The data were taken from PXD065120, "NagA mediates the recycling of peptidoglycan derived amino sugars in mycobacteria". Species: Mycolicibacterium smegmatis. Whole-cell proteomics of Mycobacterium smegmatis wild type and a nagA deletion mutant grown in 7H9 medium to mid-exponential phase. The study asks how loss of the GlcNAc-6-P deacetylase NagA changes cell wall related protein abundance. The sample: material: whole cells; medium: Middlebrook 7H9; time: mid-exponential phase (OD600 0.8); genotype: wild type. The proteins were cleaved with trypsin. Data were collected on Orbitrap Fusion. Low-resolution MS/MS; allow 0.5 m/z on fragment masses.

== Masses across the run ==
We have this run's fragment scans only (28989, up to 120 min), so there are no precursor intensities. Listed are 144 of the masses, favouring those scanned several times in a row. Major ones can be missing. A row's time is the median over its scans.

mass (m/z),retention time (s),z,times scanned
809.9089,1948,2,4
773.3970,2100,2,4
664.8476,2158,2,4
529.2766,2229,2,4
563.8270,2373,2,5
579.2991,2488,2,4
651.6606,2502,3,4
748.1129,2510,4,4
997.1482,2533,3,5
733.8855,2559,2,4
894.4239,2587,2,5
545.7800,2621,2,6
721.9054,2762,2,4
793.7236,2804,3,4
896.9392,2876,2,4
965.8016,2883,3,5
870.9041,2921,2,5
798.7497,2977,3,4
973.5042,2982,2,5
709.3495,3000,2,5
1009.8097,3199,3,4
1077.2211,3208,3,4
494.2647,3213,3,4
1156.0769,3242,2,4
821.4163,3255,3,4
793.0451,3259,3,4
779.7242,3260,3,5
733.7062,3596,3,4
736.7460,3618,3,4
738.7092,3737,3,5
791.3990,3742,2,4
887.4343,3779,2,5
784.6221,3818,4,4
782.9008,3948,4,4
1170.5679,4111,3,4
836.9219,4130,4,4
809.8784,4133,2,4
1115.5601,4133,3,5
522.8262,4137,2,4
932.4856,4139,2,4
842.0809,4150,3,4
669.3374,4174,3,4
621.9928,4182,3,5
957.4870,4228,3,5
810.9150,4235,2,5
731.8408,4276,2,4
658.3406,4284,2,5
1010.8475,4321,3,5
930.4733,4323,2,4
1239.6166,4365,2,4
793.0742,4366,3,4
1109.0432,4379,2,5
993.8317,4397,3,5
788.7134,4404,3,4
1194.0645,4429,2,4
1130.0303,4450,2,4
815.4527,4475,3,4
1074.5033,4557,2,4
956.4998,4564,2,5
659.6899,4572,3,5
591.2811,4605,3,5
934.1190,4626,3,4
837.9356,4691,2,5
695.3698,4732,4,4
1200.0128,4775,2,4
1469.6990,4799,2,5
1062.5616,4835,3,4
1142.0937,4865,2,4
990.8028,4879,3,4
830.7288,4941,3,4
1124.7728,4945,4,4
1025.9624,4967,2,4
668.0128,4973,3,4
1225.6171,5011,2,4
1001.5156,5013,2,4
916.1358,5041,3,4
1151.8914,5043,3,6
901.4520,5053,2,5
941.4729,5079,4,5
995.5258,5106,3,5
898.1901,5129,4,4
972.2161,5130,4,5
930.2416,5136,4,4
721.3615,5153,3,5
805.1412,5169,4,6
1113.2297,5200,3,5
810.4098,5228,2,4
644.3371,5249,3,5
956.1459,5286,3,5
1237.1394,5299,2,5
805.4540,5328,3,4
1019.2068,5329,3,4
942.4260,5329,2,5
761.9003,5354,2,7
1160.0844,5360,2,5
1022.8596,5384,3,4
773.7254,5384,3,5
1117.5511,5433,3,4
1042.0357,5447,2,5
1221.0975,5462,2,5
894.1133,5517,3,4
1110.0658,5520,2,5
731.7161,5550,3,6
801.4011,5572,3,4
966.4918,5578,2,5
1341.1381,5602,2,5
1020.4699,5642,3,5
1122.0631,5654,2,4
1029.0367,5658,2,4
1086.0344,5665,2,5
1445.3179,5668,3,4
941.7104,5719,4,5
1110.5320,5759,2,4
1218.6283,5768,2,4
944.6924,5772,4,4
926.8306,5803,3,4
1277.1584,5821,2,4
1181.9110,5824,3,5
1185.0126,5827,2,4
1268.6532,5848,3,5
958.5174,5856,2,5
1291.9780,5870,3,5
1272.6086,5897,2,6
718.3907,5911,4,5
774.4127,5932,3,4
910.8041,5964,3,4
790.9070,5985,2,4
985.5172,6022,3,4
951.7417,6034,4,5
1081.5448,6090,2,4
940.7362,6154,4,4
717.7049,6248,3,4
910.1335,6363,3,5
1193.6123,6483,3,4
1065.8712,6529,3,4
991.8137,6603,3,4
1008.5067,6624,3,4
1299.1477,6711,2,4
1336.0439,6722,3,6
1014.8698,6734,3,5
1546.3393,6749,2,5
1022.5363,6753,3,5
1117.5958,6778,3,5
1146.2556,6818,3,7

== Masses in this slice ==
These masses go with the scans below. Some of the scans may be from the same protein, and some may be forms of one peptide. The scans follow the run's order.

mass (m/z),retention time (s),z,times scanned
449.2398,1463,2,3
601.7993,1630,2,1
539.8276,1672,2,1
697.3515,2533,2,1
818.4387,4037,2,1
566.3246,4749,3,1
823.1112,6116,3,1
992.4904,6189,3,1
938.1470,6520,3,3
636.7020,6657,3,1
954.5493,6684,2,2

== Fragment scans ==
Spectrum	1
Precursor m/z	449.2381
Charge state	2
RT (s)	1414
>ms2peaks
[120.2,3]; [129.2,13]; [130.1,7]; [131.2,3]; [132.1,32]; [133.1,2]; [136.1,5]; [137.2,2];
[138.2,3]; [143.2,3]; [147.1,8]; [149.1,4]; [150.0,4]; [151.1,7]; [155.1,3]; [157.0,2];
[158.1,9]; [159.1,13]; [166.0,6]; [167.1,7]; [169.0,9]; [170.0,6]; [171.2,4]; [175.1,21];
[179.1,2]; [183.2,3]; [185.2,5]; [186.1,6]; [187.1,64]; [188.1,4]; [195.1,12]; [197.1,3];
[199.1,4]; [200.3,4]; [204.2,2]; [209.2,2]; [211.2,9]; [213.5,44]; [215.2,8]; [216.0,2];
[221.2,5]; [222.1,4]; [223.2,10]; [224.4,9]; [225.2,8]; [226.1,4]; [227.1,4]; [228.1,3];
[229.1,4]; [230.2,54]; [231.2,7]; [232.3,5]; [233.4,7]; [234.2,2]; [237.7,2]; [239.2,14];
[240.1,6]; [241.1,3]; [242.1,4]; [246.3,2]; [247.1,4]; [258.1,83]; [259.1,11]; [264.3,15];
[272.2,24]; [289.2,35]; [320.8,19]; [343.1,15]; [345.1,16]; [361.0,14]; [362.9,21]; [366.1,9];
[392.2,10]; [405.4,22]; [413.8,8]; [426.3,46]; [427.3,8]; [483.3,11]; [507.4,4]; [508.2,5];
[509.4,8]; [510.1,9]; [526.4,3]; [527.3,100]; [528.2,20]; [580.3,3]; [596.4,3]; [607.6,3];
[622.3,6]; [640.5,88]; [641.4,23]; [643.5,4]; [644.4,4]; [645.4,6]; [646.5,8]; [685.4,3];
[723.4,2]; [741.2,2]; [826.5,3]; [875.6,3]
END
Peak annotations: 527.3 (y5), 640.5 (y6), 258.1 (b2), 230.2 (a2), 426.3 (y4), 213.5 (y4(2+)), 289.2 (y3), 272.2 (y3-NH3), 641.4 (y6+i), 175.1 (y1), 528.2 (y5+i), 320.8 (y6(2+)), 264.3 (y5(2+)), 159.1 (imm W), 158.1 (y1-NH3), 427.3 (y4+i), 413.8 (y7(2+)), 509.4 (y5-H2O), 215.2 (y2-NH3), 826.5 (y7), 723.4 (b7)
What it could be:
* AWITHGGR (99%)
From: Acyl-CoA dehydrogenase (MSMEG_0108, A0QNN6)

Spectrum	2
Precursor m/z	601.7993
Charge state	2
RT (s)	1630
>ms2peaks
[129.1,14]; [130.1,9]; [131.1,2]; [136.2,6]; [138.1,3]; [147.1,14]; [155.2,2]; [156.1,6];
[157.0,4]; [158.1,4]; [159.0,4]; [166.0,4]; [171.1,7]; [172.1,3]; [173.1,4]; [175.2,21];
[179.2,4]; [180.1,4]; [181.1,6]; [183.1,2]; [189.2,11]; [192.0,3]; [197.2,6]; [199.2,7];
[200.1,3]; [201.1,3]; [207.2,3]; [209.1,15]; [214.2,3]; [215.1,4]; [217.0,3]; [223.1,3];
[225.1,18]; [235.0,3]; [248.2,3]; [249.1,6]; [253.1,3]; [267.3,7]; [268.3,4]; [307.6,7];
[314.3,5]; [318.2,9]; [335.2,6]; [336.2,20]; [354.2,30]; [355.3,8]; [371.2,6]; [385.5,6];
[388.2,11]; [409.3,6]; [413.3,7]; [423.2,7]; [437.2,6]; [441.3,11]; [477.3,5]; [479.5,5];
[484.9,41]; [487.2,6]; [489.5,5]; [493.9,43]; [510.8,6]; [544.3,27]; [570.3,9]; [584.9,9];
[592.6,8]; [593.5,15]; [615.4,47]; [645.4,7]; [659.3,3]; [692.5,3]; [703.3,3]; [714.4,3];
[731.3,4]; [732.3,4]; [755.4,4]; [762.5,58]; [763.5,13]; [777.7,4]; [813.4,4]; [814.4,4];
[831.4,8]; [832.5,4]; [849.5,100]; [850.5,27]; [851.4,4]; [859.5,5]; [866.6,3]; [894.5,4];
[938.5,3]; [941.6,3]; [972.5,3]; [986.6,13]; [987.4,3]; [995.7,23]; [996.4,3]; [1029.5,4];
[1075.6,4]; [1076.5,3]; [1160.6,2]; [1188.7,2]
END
Peak annotations: 849.5 (y9), 762.5 (y8), 615.4 (y7), 493.9 (y10(2+)), 484.9 (y10-H2O(2+)), 354.2 (b3), 850.5 (y9+i), 544.3 (y6), 175.2 (y1), 336.2 (b3-H2O), 763.5 (y8+i), 986.6 (y10), 189.2 (a2), 388.2 (y4), 441.3 (b4), 570.3 (b5-H2O), 831.4 (y9-H2O), 355.3 (b3+i), 423.2 (b4-H2O), 199.2 (b2-H2O), 413.3 (a4), 314.3 (y3-NH3), 987.4 (y10+i), 659.3 (b6), 217.0 (b2)
What it could be:
* SEHSFAGVGGVR (99%)
From: Monoacylglycerol lipase (MSMEG_0220, A0QNZ7)

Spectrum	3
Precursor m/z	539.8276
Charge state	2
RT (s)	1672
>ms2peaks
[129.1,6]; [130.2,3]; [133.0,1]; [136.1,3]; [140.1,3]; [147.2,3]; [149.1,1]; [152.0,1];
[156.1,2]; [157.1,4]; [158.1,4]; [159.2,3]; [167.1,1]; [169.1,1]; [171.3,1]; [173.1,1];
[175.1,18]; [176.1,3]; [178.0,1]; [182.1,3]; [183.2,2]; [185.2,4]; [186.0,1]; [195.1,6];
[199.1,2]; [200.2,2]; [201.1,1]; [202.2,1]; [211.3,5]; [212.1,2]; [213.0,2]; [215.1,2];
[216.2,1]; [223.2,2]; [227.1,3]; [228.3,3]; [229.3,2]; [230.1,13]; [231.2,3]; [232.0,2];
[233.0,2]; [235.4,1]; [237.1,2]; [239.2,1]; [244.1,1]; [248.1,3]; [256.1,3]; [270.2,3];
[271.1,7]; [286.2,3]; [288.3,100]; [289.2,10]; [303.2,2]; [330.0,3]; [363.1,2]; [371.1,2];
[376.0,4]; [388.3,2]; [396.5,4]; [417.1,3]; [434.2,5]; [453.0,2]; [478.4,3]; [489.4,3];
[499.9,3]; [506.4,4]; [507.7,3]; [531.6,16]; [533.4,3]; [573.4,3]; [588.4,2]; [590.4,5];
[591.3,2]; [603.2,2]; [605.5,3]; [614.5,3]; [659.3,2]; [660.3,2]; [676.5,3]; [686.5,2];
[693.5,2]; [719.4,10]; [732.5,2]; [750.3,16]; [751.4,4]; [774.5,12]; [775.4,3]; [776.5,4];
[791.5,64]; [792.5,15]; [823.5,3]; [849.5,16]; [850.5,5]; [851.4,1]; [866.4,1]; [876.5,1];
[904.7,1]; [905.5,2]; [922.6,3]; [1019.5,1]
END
Peak annotations: 288.3 (y2), 791.5 (b7), 175.1 (y1), 792.5 (b7+i), 774.5 (b7-NH3), 129.1 (a1), 158.1 (y1-NH3), 506.4 (b4), 489.4 (b4-NH3), 573.4 (y5), 270.2 (y2-H2O), 823.5 (y7), 256.1 (b2), 775.4 (b7-NH3+i), 922.6 (y8), 605.5 (b5), 676.5 (b6), 659.3 (b6-NH3), 588.4 (b5-NH3)
What it could be:
* RVHLVADLR (99%)
From: N-carbamoyl-L-amino acid amidohydrolase (MSMEG_0819, A0QQN5)

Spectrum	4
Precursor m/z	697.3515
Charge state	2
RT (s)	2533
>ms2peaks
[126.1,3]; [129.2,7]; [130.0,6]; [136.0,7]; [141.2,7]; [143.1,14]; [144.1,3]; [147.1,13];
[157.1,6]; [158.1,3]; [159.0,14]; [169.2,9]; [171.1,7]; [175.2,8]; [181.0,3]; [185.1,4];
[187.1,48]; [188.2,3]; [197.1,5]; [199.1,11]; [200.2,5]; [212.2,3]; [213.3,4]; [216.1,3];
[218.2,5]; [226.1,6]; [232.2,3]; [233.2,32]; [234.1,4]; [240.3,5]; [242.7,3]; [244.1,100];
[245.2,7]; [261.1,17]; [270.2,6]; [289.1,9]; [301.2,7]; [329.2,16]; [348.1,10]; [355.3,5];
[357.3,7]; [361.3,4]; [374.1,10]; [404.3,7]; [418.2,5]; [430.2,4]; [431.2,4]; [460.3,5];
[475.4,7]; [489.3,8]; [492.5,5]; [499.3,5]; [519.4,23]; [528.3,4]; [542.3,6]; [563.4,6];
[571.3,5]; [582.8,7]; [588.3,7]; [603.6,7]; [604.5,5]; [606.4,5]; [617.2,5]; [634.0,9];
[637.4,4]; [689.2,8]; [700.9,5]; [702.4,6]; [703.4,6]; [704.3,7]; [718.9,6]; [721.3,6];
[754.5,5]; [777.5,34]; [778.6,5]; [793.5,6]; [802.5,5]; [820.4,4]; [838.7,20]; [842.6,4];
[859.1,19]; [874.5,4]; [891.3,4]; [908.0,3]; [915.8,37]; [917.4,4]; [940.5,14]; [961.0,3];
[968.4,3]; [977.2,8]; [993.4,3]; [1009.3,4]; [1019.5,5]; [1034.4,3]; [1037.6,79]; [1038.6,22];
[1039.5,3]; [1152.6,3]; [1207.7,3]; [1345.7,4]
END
Peak annotations: 244.1 (b3), 1037.6 (y10), 187.1 (b2), 777.5 (y8), 519.4 (y10(2+)), 1038.6 (y10+i), 329.2 (a4), 940.5 (y9), 159.0 (a2), 147.1 (y1), 169.2 (b2-H2O), 689.2 (p-NH3(2+)), 475.4 (y5), 129.2 (y1-H2O), 357.3 (b4), 404.3 (y4), 704.3 (b7), 226.1 (b3-H2O), 778.6 (y8+i), 218.2 (y2), 1019.5 (y10-H2O), 617.2 (b6), 216.1 (a3), 1207.7 (y12)
What it could be:
* DAGLPYSSQASVAK (99%)
From: Acyl-CoA dehydrogenase (MSMEG_0108, A0QNN6)

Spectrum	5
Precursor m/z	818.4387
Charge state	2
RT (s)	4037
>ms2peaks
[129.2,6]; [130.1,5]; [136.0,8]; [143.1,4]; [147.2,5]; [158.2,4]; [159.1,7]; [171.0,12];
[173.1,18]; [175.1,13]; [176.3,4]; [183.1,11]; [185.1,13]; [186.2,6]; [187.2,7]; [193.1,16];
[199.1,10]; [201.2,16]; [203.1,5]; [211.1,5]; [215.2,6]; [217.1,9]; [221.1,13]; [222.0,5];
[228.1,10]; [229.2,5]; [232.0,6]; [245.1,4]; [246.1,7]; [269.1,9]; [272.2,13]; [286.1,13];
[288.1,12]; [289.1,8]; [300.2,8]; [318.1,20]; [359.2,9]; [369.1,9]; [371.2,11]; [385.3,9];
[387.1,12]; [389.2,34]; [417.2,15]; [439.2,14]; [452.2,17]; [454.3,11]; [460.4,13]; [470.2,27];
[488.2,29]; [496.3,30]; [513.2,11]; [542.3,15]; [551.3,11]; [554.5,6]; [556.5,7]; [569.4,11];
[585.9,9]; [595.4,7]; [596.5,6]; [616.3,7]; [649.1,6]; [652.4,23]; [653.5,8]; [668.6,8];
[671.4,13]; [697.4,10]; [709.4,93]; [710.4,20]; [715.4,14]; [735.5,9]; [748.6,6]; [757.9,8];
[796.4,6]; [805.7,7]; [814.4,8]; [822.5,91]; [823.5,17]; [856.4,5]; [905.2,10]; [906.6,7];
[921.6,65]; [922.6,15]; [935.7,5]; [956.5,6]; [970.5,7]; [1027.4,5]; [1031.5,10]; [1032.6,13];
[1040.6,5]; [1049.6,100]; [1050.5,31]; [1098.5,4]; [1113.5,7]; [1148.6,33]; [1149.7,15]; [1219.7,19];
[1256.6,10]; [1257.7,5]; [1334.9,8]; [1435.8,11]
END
Peak annotations: 1049.6 (y10), 709.4 (y7), 822.5 (y8), 921.6 (y9), 389.2 (a4), 1148.6 (y11), 1050.5 (y10+i), 496.3 (y4), 488.2 (b5), 470.2 (b5-H2O), 652.4 (y6), 710.4 (y7+i), 1219.7 (y12), 173.1 (a2), 823.5 (y8+i), 201.2 (b2), 922.6 (y9+i), 417.2 (b4), 1149.7 (y11+i), 715.4 (b7), 439.2 (y3), 175.1 (y1), 1032.6 (y10-NH3), 183.1 (b2-H2O), 1435.8 (y14), 569.4 (b6-H2O), 697.4 (b7-H2O), 1031.5 (y10-H2O), 136.0 (imm Y), 814.4 (b8), 653.5 (y6+i), 595.4 (y5), 956.5 (a10), 796.4 (b8-H2O)
What it could be:
* VTTDAVQVLGGVGYTR (99%)
From: Acyl-CoA dehydrogenase (MSMEG_0108, A0QNN6)

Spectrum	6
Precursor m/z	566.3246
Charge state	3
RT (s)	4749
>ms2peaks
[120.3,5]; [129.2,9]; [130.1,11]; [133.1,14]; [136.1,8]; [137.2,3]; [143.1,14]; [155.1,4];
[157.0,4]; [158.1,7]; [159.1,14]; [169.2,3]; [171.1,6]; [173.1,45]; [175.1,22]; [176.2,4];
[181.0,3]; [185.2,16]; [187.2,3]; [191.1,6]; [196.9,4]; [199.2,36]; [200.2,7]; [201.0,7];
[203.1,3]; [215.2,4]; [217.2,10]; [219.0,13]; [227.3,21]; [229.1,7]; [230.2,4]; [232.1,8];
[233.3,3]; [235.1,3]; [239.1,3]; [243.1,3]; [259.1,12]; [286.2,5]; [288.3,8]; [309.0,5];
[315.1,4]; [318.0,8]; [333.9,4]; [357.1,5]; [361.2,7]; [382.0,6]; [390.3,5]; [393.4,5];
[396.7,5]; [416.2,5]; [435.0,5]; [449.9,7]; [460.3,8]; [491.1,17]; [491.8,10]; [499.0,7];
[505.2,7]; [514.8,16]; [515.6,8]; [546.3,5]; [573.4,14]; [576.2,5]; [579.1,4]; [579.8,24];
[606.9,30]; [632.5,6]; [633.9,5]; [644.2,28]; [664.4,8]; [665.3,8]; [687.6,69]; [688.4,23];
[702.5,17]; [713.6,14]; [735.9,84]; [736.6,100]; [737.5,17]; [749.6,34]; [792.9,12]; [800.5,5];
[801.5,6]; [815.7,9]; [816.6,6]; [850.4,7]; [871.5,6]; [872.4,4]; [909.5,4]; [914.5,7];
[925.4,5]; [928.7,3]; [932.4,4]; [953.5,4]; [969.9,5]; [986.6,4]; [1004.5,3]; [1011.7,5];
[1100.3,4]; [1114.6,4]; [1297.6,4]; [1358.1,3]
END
Peak annotations: 735.9 (y13(2+)), 687.6 (y12(2+)), 199.2 (a2), 644.2 (y11(2+)), 579.8 (y10(2+)), 175.1 (y1), 227.3 (b2), 702.5 (b13-H2O(2+)), 491.1 (y13(3+)), 514.8 (y9(2+)), 573.4 (y5), 259.1 (y2-NH3), 792.9 (y14(2+)), 460.3 (y4), 801.5 (y7)
What it could be:
* LLPSEEARDLIALTR (98%)
From: Acyl-CoA dehydrogenase (MSMEG_0108, A0QNN6)

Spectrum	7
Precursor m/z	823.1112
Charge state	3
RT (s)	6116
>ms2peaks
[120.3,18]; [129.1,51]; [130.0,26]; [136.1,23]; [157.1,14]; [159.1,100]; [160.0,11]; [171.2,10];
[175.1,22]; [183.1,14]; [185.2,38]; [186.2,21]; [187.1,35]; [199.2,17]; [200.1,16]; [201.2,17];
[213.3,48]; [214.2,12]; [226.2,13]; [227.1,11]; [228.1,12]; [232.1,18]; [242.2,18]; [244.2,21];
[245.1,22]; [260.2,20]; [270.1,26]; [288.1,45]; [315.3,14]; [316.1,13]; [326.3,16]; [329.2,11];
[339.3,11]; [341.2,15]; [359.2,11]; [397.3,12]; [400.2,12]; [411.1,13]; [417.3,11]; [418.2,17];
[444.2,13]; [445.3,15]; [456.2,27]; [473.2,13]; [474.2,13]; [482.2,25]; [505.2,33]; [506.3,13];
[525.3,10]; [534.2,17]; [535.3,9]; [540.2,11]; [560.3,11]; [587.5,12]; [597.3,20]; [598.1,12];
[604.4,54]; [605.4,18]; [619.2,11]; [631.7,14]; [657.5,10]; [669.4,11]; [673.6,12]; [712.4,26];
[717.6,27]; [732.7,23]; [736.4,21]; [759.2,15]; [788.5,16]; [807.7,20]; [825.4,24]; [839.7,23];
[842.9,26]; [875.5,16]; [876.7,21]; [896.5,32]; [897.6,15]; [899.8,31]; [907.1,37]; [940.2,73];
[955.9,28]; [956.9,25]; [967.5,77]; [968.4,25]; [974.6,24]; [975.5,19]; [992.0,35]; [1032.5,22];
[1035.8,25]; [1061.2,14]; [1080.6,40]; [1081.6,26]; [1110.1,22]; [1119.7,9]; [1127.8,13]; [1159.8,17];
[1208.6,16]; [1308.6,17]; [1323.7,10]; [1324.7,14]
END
Peak annotations: 604.4 (y6), 213.3 (b4(2+)), 505.2 (y5), 717.6 (y7), 974.6 (b9), 1032.5 (y10), 175.1 (y1), 975.5 (b9+i), 120.3 (imm F), 232.1 (y2), 605.4 (y6+i), 418.2 (y4), 1308.6 (y12), 1159.8 (b11), 199.2 (b2), 788.5 (y8), 875.5 (b8), 506.3 (y5+i), 171.2 (a2)
What it could be:
* VVLLVHDVVGQFEDEAIVSSVGR (99%)
From: N-carbamoyl-L-amino acid amidohydrolase (MSMEG_0819, A0QQN5)

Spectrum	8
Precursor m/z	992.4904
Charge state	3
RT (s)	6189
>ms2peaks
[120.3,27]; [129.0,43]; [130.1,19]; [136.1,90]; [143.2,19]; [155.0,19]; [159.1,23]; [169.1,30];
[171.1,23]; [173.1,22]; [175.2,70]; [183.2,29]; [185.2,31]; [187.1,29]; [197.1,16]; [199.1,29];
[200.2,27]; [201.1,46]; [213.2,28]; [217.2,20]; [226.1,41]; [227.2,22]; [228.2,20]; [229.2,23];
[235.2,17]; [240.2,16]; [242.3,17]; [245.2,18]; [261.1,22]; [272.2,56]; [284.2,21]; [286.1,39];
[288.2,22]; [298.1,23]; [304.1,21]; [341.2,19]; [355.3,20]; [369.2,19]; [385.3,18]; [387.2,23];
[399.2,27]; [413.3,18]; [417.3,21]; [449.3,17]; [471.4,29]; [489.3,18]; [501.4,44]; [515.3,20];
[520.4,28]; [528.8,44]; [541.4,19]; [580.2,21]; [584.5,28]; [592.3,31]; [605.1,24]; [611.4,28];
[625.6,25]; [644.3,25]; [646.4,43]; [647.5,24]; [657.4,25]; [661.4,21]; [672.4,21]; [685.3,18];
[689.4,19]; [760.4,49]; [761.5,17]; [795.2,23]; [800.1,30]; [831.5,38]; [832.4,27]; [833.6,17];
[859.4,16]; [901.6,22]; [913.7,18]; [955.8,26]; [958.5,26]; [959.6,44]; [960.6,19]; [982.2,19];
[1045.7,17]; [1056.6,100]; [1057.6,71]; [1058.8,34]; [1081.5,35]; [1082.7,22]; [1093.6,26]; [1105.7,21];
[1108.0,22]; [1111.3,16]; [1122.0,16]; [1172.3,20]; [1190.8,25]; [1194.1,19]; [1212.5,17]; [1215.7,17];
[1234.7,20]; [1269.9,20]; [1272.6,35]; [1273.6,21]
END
Peak annotations: 1056.6 (y11), 136.1 (imm Y), 1057.6 (y11+i), 175.2 (y1), 272.2 (a2), 760.4 (y8), 528.8 (y11(2+)), 501.4 (y5), 959.6 (y10), 831.5 (y9), 1081.5 (b10-H2O), 1272.6 (y13), 159.1 (imm W), 288.2 (y2), 1082.7 (b10-H2O+i), 341.2 (y3-H2O), 413.3 (y4-NH3), 761.5 (y8+i)
What it could be:
* WLPGMLSGEQIGAYSLSEPQAGSDAAALR (90%)
From: Acyl-CoA dehydrogenase (MSMEG_0108, A0QNN6)

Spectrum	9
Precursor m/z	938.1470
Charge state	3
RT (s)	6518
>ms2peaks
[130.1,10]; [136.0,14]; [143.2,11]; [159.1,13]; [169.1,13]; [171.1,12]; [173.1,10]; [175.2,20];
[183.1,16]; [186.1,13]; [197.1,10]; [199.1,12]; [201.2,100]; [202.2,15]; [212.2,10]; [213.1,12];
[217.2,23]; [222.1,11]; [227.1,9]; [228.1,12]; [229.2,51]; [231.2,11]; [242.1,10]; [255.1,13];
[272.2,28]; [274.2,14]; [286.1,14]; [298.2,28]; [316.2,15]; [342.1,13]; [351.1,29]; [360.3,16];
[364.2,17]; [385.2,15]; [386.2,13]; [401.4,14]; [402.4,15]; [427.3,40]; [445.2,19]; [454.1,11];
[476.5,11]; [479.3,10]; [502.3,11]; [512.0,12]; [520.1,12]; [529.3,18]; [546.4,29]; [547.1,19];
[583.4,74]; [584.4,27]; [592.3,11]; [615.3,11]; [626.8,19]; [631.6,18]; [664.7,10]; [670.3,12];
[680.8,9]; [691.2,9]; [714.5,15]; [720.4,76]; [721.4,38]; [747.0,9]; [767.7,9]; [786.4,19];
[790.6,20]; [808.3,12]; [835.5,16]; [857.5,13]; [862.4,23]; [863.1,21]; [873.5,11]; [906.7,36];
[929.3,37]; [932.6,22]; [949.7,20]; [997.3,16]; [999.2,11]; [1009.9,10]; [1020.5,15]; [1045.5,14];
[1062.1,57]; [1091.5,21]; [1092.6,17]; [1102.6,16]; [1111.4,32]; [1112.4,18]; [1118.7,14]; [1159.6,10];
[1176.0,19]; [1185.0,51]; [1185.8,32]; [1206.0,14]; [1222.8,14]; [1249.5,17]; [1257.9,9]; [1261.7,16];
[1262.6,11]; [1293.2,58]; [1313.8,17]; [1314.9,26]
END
Peak annotations: 201.2 (a2), 720.4 (y6), 583.4 (y5), 229.2 (b2), 1185.0 (y21(2+)), 427.3 (b4-H2O), 721.4 (y6+i), 1111.4 (y20(2+)), 272.2 (y2), 298.2 (b3-H2O), 584.4 (y5+i), 1091.5 (y10), 175.2 (y1), 445.2 (b4), 631.6 (y12(2+)), 1092.6 (y10+i), 835.5 (y7), 997.3 (y18(2+)), 1261.7 (y12), 1020.5 (y9), 385.2 (y3), 316.2 (b3), 255.1 (y2-NH3), 1262.6 (y12+i), 592.3 (b5)
What it could be:
* DLSEFVEDFRTLVGIAANDHPTLPR (99%)
From: Monoacylglycerol lipase (MSMEG_0220, A0QNZ7)

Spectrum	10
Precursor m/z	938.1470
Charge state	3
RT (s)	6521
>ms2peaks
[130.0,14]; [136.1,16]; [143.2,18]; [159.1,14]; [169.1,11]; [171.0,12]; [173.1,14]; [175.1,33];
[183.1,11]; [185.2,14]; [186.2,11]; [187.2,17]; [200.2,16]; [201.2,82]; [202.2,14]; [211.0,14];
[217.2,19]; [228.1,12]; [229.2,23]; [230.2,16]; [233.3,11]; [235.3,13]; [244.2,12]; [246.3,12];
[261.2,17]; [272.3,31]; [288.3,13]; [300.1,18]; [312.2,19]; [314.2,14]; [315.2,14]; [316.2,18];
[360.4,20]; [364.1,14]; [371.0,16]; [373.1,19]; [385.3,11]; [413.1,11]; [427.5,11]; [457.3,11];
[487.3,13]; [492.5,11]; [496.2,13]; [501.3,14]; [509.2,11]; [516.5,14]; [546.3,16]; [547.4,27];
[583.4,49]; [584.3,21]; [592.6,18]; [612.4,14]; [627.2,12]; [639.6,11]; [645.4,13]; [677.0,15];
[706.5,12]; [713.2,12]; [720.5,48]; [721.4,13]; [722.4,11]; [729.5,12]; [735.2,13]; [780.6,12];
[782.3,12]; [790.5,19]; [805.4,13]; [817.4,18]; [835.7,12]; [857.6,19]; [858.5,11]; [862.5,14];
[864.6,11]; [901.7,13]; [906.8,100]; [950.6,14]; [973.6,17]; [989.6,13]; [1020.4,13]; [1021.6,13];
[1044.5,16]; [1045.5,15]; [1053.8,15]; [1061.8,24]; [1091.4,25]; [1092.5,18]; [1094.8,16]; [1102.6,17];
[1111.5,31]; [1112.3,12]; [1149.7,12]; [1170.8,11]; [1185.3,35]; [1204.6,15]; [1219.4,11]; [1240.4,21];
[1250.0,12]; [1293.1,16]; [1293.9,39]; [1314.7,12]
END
Same precursor as scan 9 and at about the same time. Recurring here: scan 9's b3, y1, y2, y3, y5, y6, y9 and y20(2+).
Peak annotations: 201.2 (a2), 583.4 (y5), 720.5 (y6), 175.1 (y1), 1111.5 (y20(2+)), 272.3 (y2), 1061.8 (y19(2+)), 229.2 (b2), 584.3 (y5+i), 316.2 (b3), 817.4 (y7-H2O), 1204.6 (y11), 1020.4 (y9), 989.6 (b18(2+)), 721.4 (y6+i), 385.3 (y3)
What it could be:
* DLSEFVEDFRTLVGIAANDHPTLPR (99%)
From: Monoacylglycerol lipase (MSMEG_0220, A0QNZ7)

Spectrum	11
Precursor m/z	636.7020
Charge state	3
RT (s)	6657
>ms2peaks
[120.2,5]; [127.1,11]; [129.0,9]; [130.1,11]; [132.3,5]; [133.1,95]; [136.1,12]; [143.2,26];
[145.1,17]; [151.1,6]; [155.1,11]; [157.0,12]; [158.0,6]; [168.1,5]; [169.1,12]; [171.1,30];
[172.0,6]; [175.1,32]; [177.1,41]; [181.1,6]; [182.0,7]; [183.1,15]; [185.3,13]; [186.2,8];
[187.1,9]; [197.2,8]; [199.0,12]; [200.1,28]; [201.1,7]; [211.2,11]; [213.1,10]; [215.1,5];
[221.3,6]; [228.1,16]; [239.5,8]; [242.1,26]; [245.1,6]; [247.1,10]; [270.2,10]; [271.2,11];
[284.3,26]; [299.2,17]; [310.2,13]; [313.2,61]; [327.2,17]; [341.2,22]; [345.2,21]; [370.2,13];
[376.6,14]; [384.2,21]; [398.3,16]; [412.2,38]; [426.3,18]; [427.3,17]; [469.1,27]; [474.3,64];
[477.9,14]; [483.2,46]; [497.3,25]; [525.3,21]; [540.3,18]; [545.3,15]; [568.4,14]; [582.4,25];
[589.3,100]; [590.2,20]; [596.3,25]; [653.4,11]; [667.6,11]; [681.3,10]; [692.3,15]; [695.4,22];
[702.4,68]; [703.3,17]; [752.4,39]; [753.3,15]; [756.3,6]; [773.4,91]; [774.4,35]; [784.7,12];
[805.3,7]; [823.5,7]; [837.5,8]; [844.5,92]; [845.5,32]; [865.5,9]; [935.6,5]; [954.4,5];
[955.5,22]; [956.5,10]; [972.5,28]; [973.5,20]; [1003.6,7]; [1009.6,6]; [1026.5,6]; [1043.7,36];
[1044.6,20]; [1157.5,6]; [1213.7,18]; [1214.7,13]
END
Peak annotations: 589.3 (y5), 844.5 (y8), 773.4 (y7), 702.4 (y6), 474.3 (y4), 752.4 (b9), 1043.7 (y10), 774.4 (y7+i), 845.5 (y8+i), 175.1 (y1), 171.1 (b2), 972.5 (y9), 469.1 (b11(2+)), 284.3 (b3), 596.3 (b7), 497.3 (a6), 695.4 (b8), 345.2 (y3), 525.3 (b6), 590.2 (y5+i), 1044.6 (y10+i), 973.5 (y9+i), 1213.7 (y12), 426.3 (b5), 703.3 (y6+i), 327.2 (y3-H2O or a4), 398.3 (a5), 692.3 (y14(2+)), 753.3 (b9+i), 1214.7 (y12+i), 865.5 (b10), 756.3 (y7-NH3), 954.4 (y9-H2O)
What it could be:
* LGIAAVAVGIAQAALDEAVR (99%)
From: Acyl-CoA dehydrogenase (MSMEG_0108, A0QNN6)

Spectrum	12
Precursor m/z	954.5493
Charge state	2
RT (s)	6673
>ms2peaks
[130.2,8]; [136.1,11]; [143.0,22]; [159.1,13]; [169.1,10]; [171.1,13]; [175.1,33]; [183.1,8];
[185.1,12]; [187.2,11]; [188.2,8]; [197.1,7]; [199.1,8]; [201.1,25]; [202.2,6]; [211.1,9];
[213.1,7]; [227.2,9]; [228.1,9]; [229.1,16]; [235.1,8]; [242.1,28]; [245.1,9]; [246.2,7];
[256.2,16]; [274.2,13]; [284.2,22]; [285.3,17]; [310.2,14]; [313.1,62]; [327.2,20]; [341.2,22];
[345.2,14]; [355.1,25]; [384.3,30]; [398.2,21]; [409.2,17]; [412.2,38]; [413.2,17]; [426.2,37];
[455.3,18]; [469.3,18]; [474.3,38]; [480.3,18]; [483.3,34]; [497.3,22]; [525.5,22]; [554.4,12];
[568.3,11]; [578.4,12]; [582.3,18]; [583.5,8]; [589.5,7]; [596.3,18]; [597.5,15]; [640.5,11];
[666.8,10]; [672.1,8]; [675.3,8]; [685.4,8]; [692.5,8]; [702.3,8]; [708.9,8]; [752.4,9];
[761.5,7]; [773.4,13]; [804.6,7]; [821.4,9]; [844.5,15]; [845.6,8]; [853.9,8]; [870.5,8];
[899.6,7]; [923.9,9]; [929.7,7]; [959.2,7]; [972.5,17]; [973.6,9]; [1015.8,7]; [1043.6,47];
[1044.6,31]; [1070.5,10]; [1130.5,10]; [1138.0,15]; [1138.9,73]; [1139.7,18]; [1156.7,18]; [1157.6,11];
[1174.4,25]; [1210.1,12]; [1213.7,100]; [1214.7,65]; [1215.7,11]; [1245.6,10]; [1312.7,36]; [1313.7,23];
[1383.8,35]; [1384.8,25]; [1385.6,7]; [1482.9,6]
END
The same neutral mass as scan 11, at another charge and at about the same time. Shared peaks include that scan's y5, y6, y7, y8, y9, y10, y12 and y14(2+).
Peak annotations: 1213.7 (y12), 1214.7 (y12+i), 1043.6 (y10), 474.3 (y4), 426.2 (b5), 1312.7 (y13), 1383.8 (y14), 175.1 (y1), 1044.6 (y10+i), 1384.8 (y14+i), 355.1 (b4), 1313.7 (y13+i), 497.3 (a6), 284.2 (b3), 525.5 (b6), 143.0 (a2), 398.2 (a5), 327.2 (y3-H2O or a4), 596.3 (b7), 1156.7 (y11), 972.5 (y9), 256.2 (a3 or y2-H2O), 844.5 (y8), 345.2 (y3), 171.1 (b2), 274.2 (y2), 773.4 (y7), 578.4 (b7-H2O), 568.3 (a7), 1157.6 (y11+i), 973.6 (y9+i), 752.4 (b9), 845.6 (y8+i), 692.5 (y14(2+)), 702.3 (y6), 589.5 (y5), 1482.9 (y15)
What it could be:
* LGIAAVAVGIAQAALDEAVR (99%)
From: Acyl-CoA dehydrogenase (MSMEG_0108, A0QNN6)

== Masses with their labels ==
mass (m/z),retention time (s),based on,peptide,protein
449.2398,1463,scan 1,AWITHGGR,Acyl-CoA dehydrogenase (A0QNN6)
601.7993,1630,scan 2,SEHSFAGVGGVR,MSMEG_0220
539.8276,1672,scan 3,RVHLVADLR,N-carbamoyl-L-amino acid amidohydrolase (A0QQN5)
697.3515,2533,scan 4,DAGLPYSSQASVAK,Acyl-CoA dehydrogenase (A0QNN6)
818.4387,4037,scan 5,VTTDAVQVLGGVGYTR,Acyl-CoA dehydrogenase (A0QNN6)
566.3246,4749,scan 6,LLPSEEARDLIALTR,Acyl-CoA dehydrogenase (A0QNN6)
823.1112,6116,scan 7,VVLLVHDVVGQFEDEAIVSSVGR,N-carbamoyl-L-amino acid amidohydrolase (A0QQN5)
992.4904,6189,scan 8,WLPGMLSGEQIGAYSLSEPQAGSDAAALR,Acyl-CoA dehydrogenase (A0QNN6)
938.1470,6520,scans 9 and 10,DLSEFVEDFRTLVGIAANDHPTLPR,MSMEG_0220
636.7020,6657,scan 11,LGIAAVAVGIAQAALDEAVR,Acyl-CoA dehydrogenase (A0QNN6)
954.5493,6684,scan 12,LGIAAVAVGIAQAALDEAVR,Acyl-CoA dehydrogenase (A0QNN6)

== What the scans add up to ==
- Scans 1, 4, 5, 6, 8, 11 and 12: 6 peptides of Acyl-CoA dehydrogenase (MSMEG_0108, A0QNN6). These scans cover residues 6-20, 112-140, 157-164, 244-263, 307-320 and 330-345 of its 379 residues.
- Scans 2, 9 and 10: 2 peptides of Monoacylglycerol lipase (MSMEG_0220, A0QNZ7). These scans cover residues 7-18 and 81-105 of its 280 residues.
- Scans 3 and 7: 2 peptides of N-carbamoyl-L-amino acid amidohydrolase (MSMEG_0819, A0QQN5). These scans cover residues 245-267 and 281-289 of its 419 residues.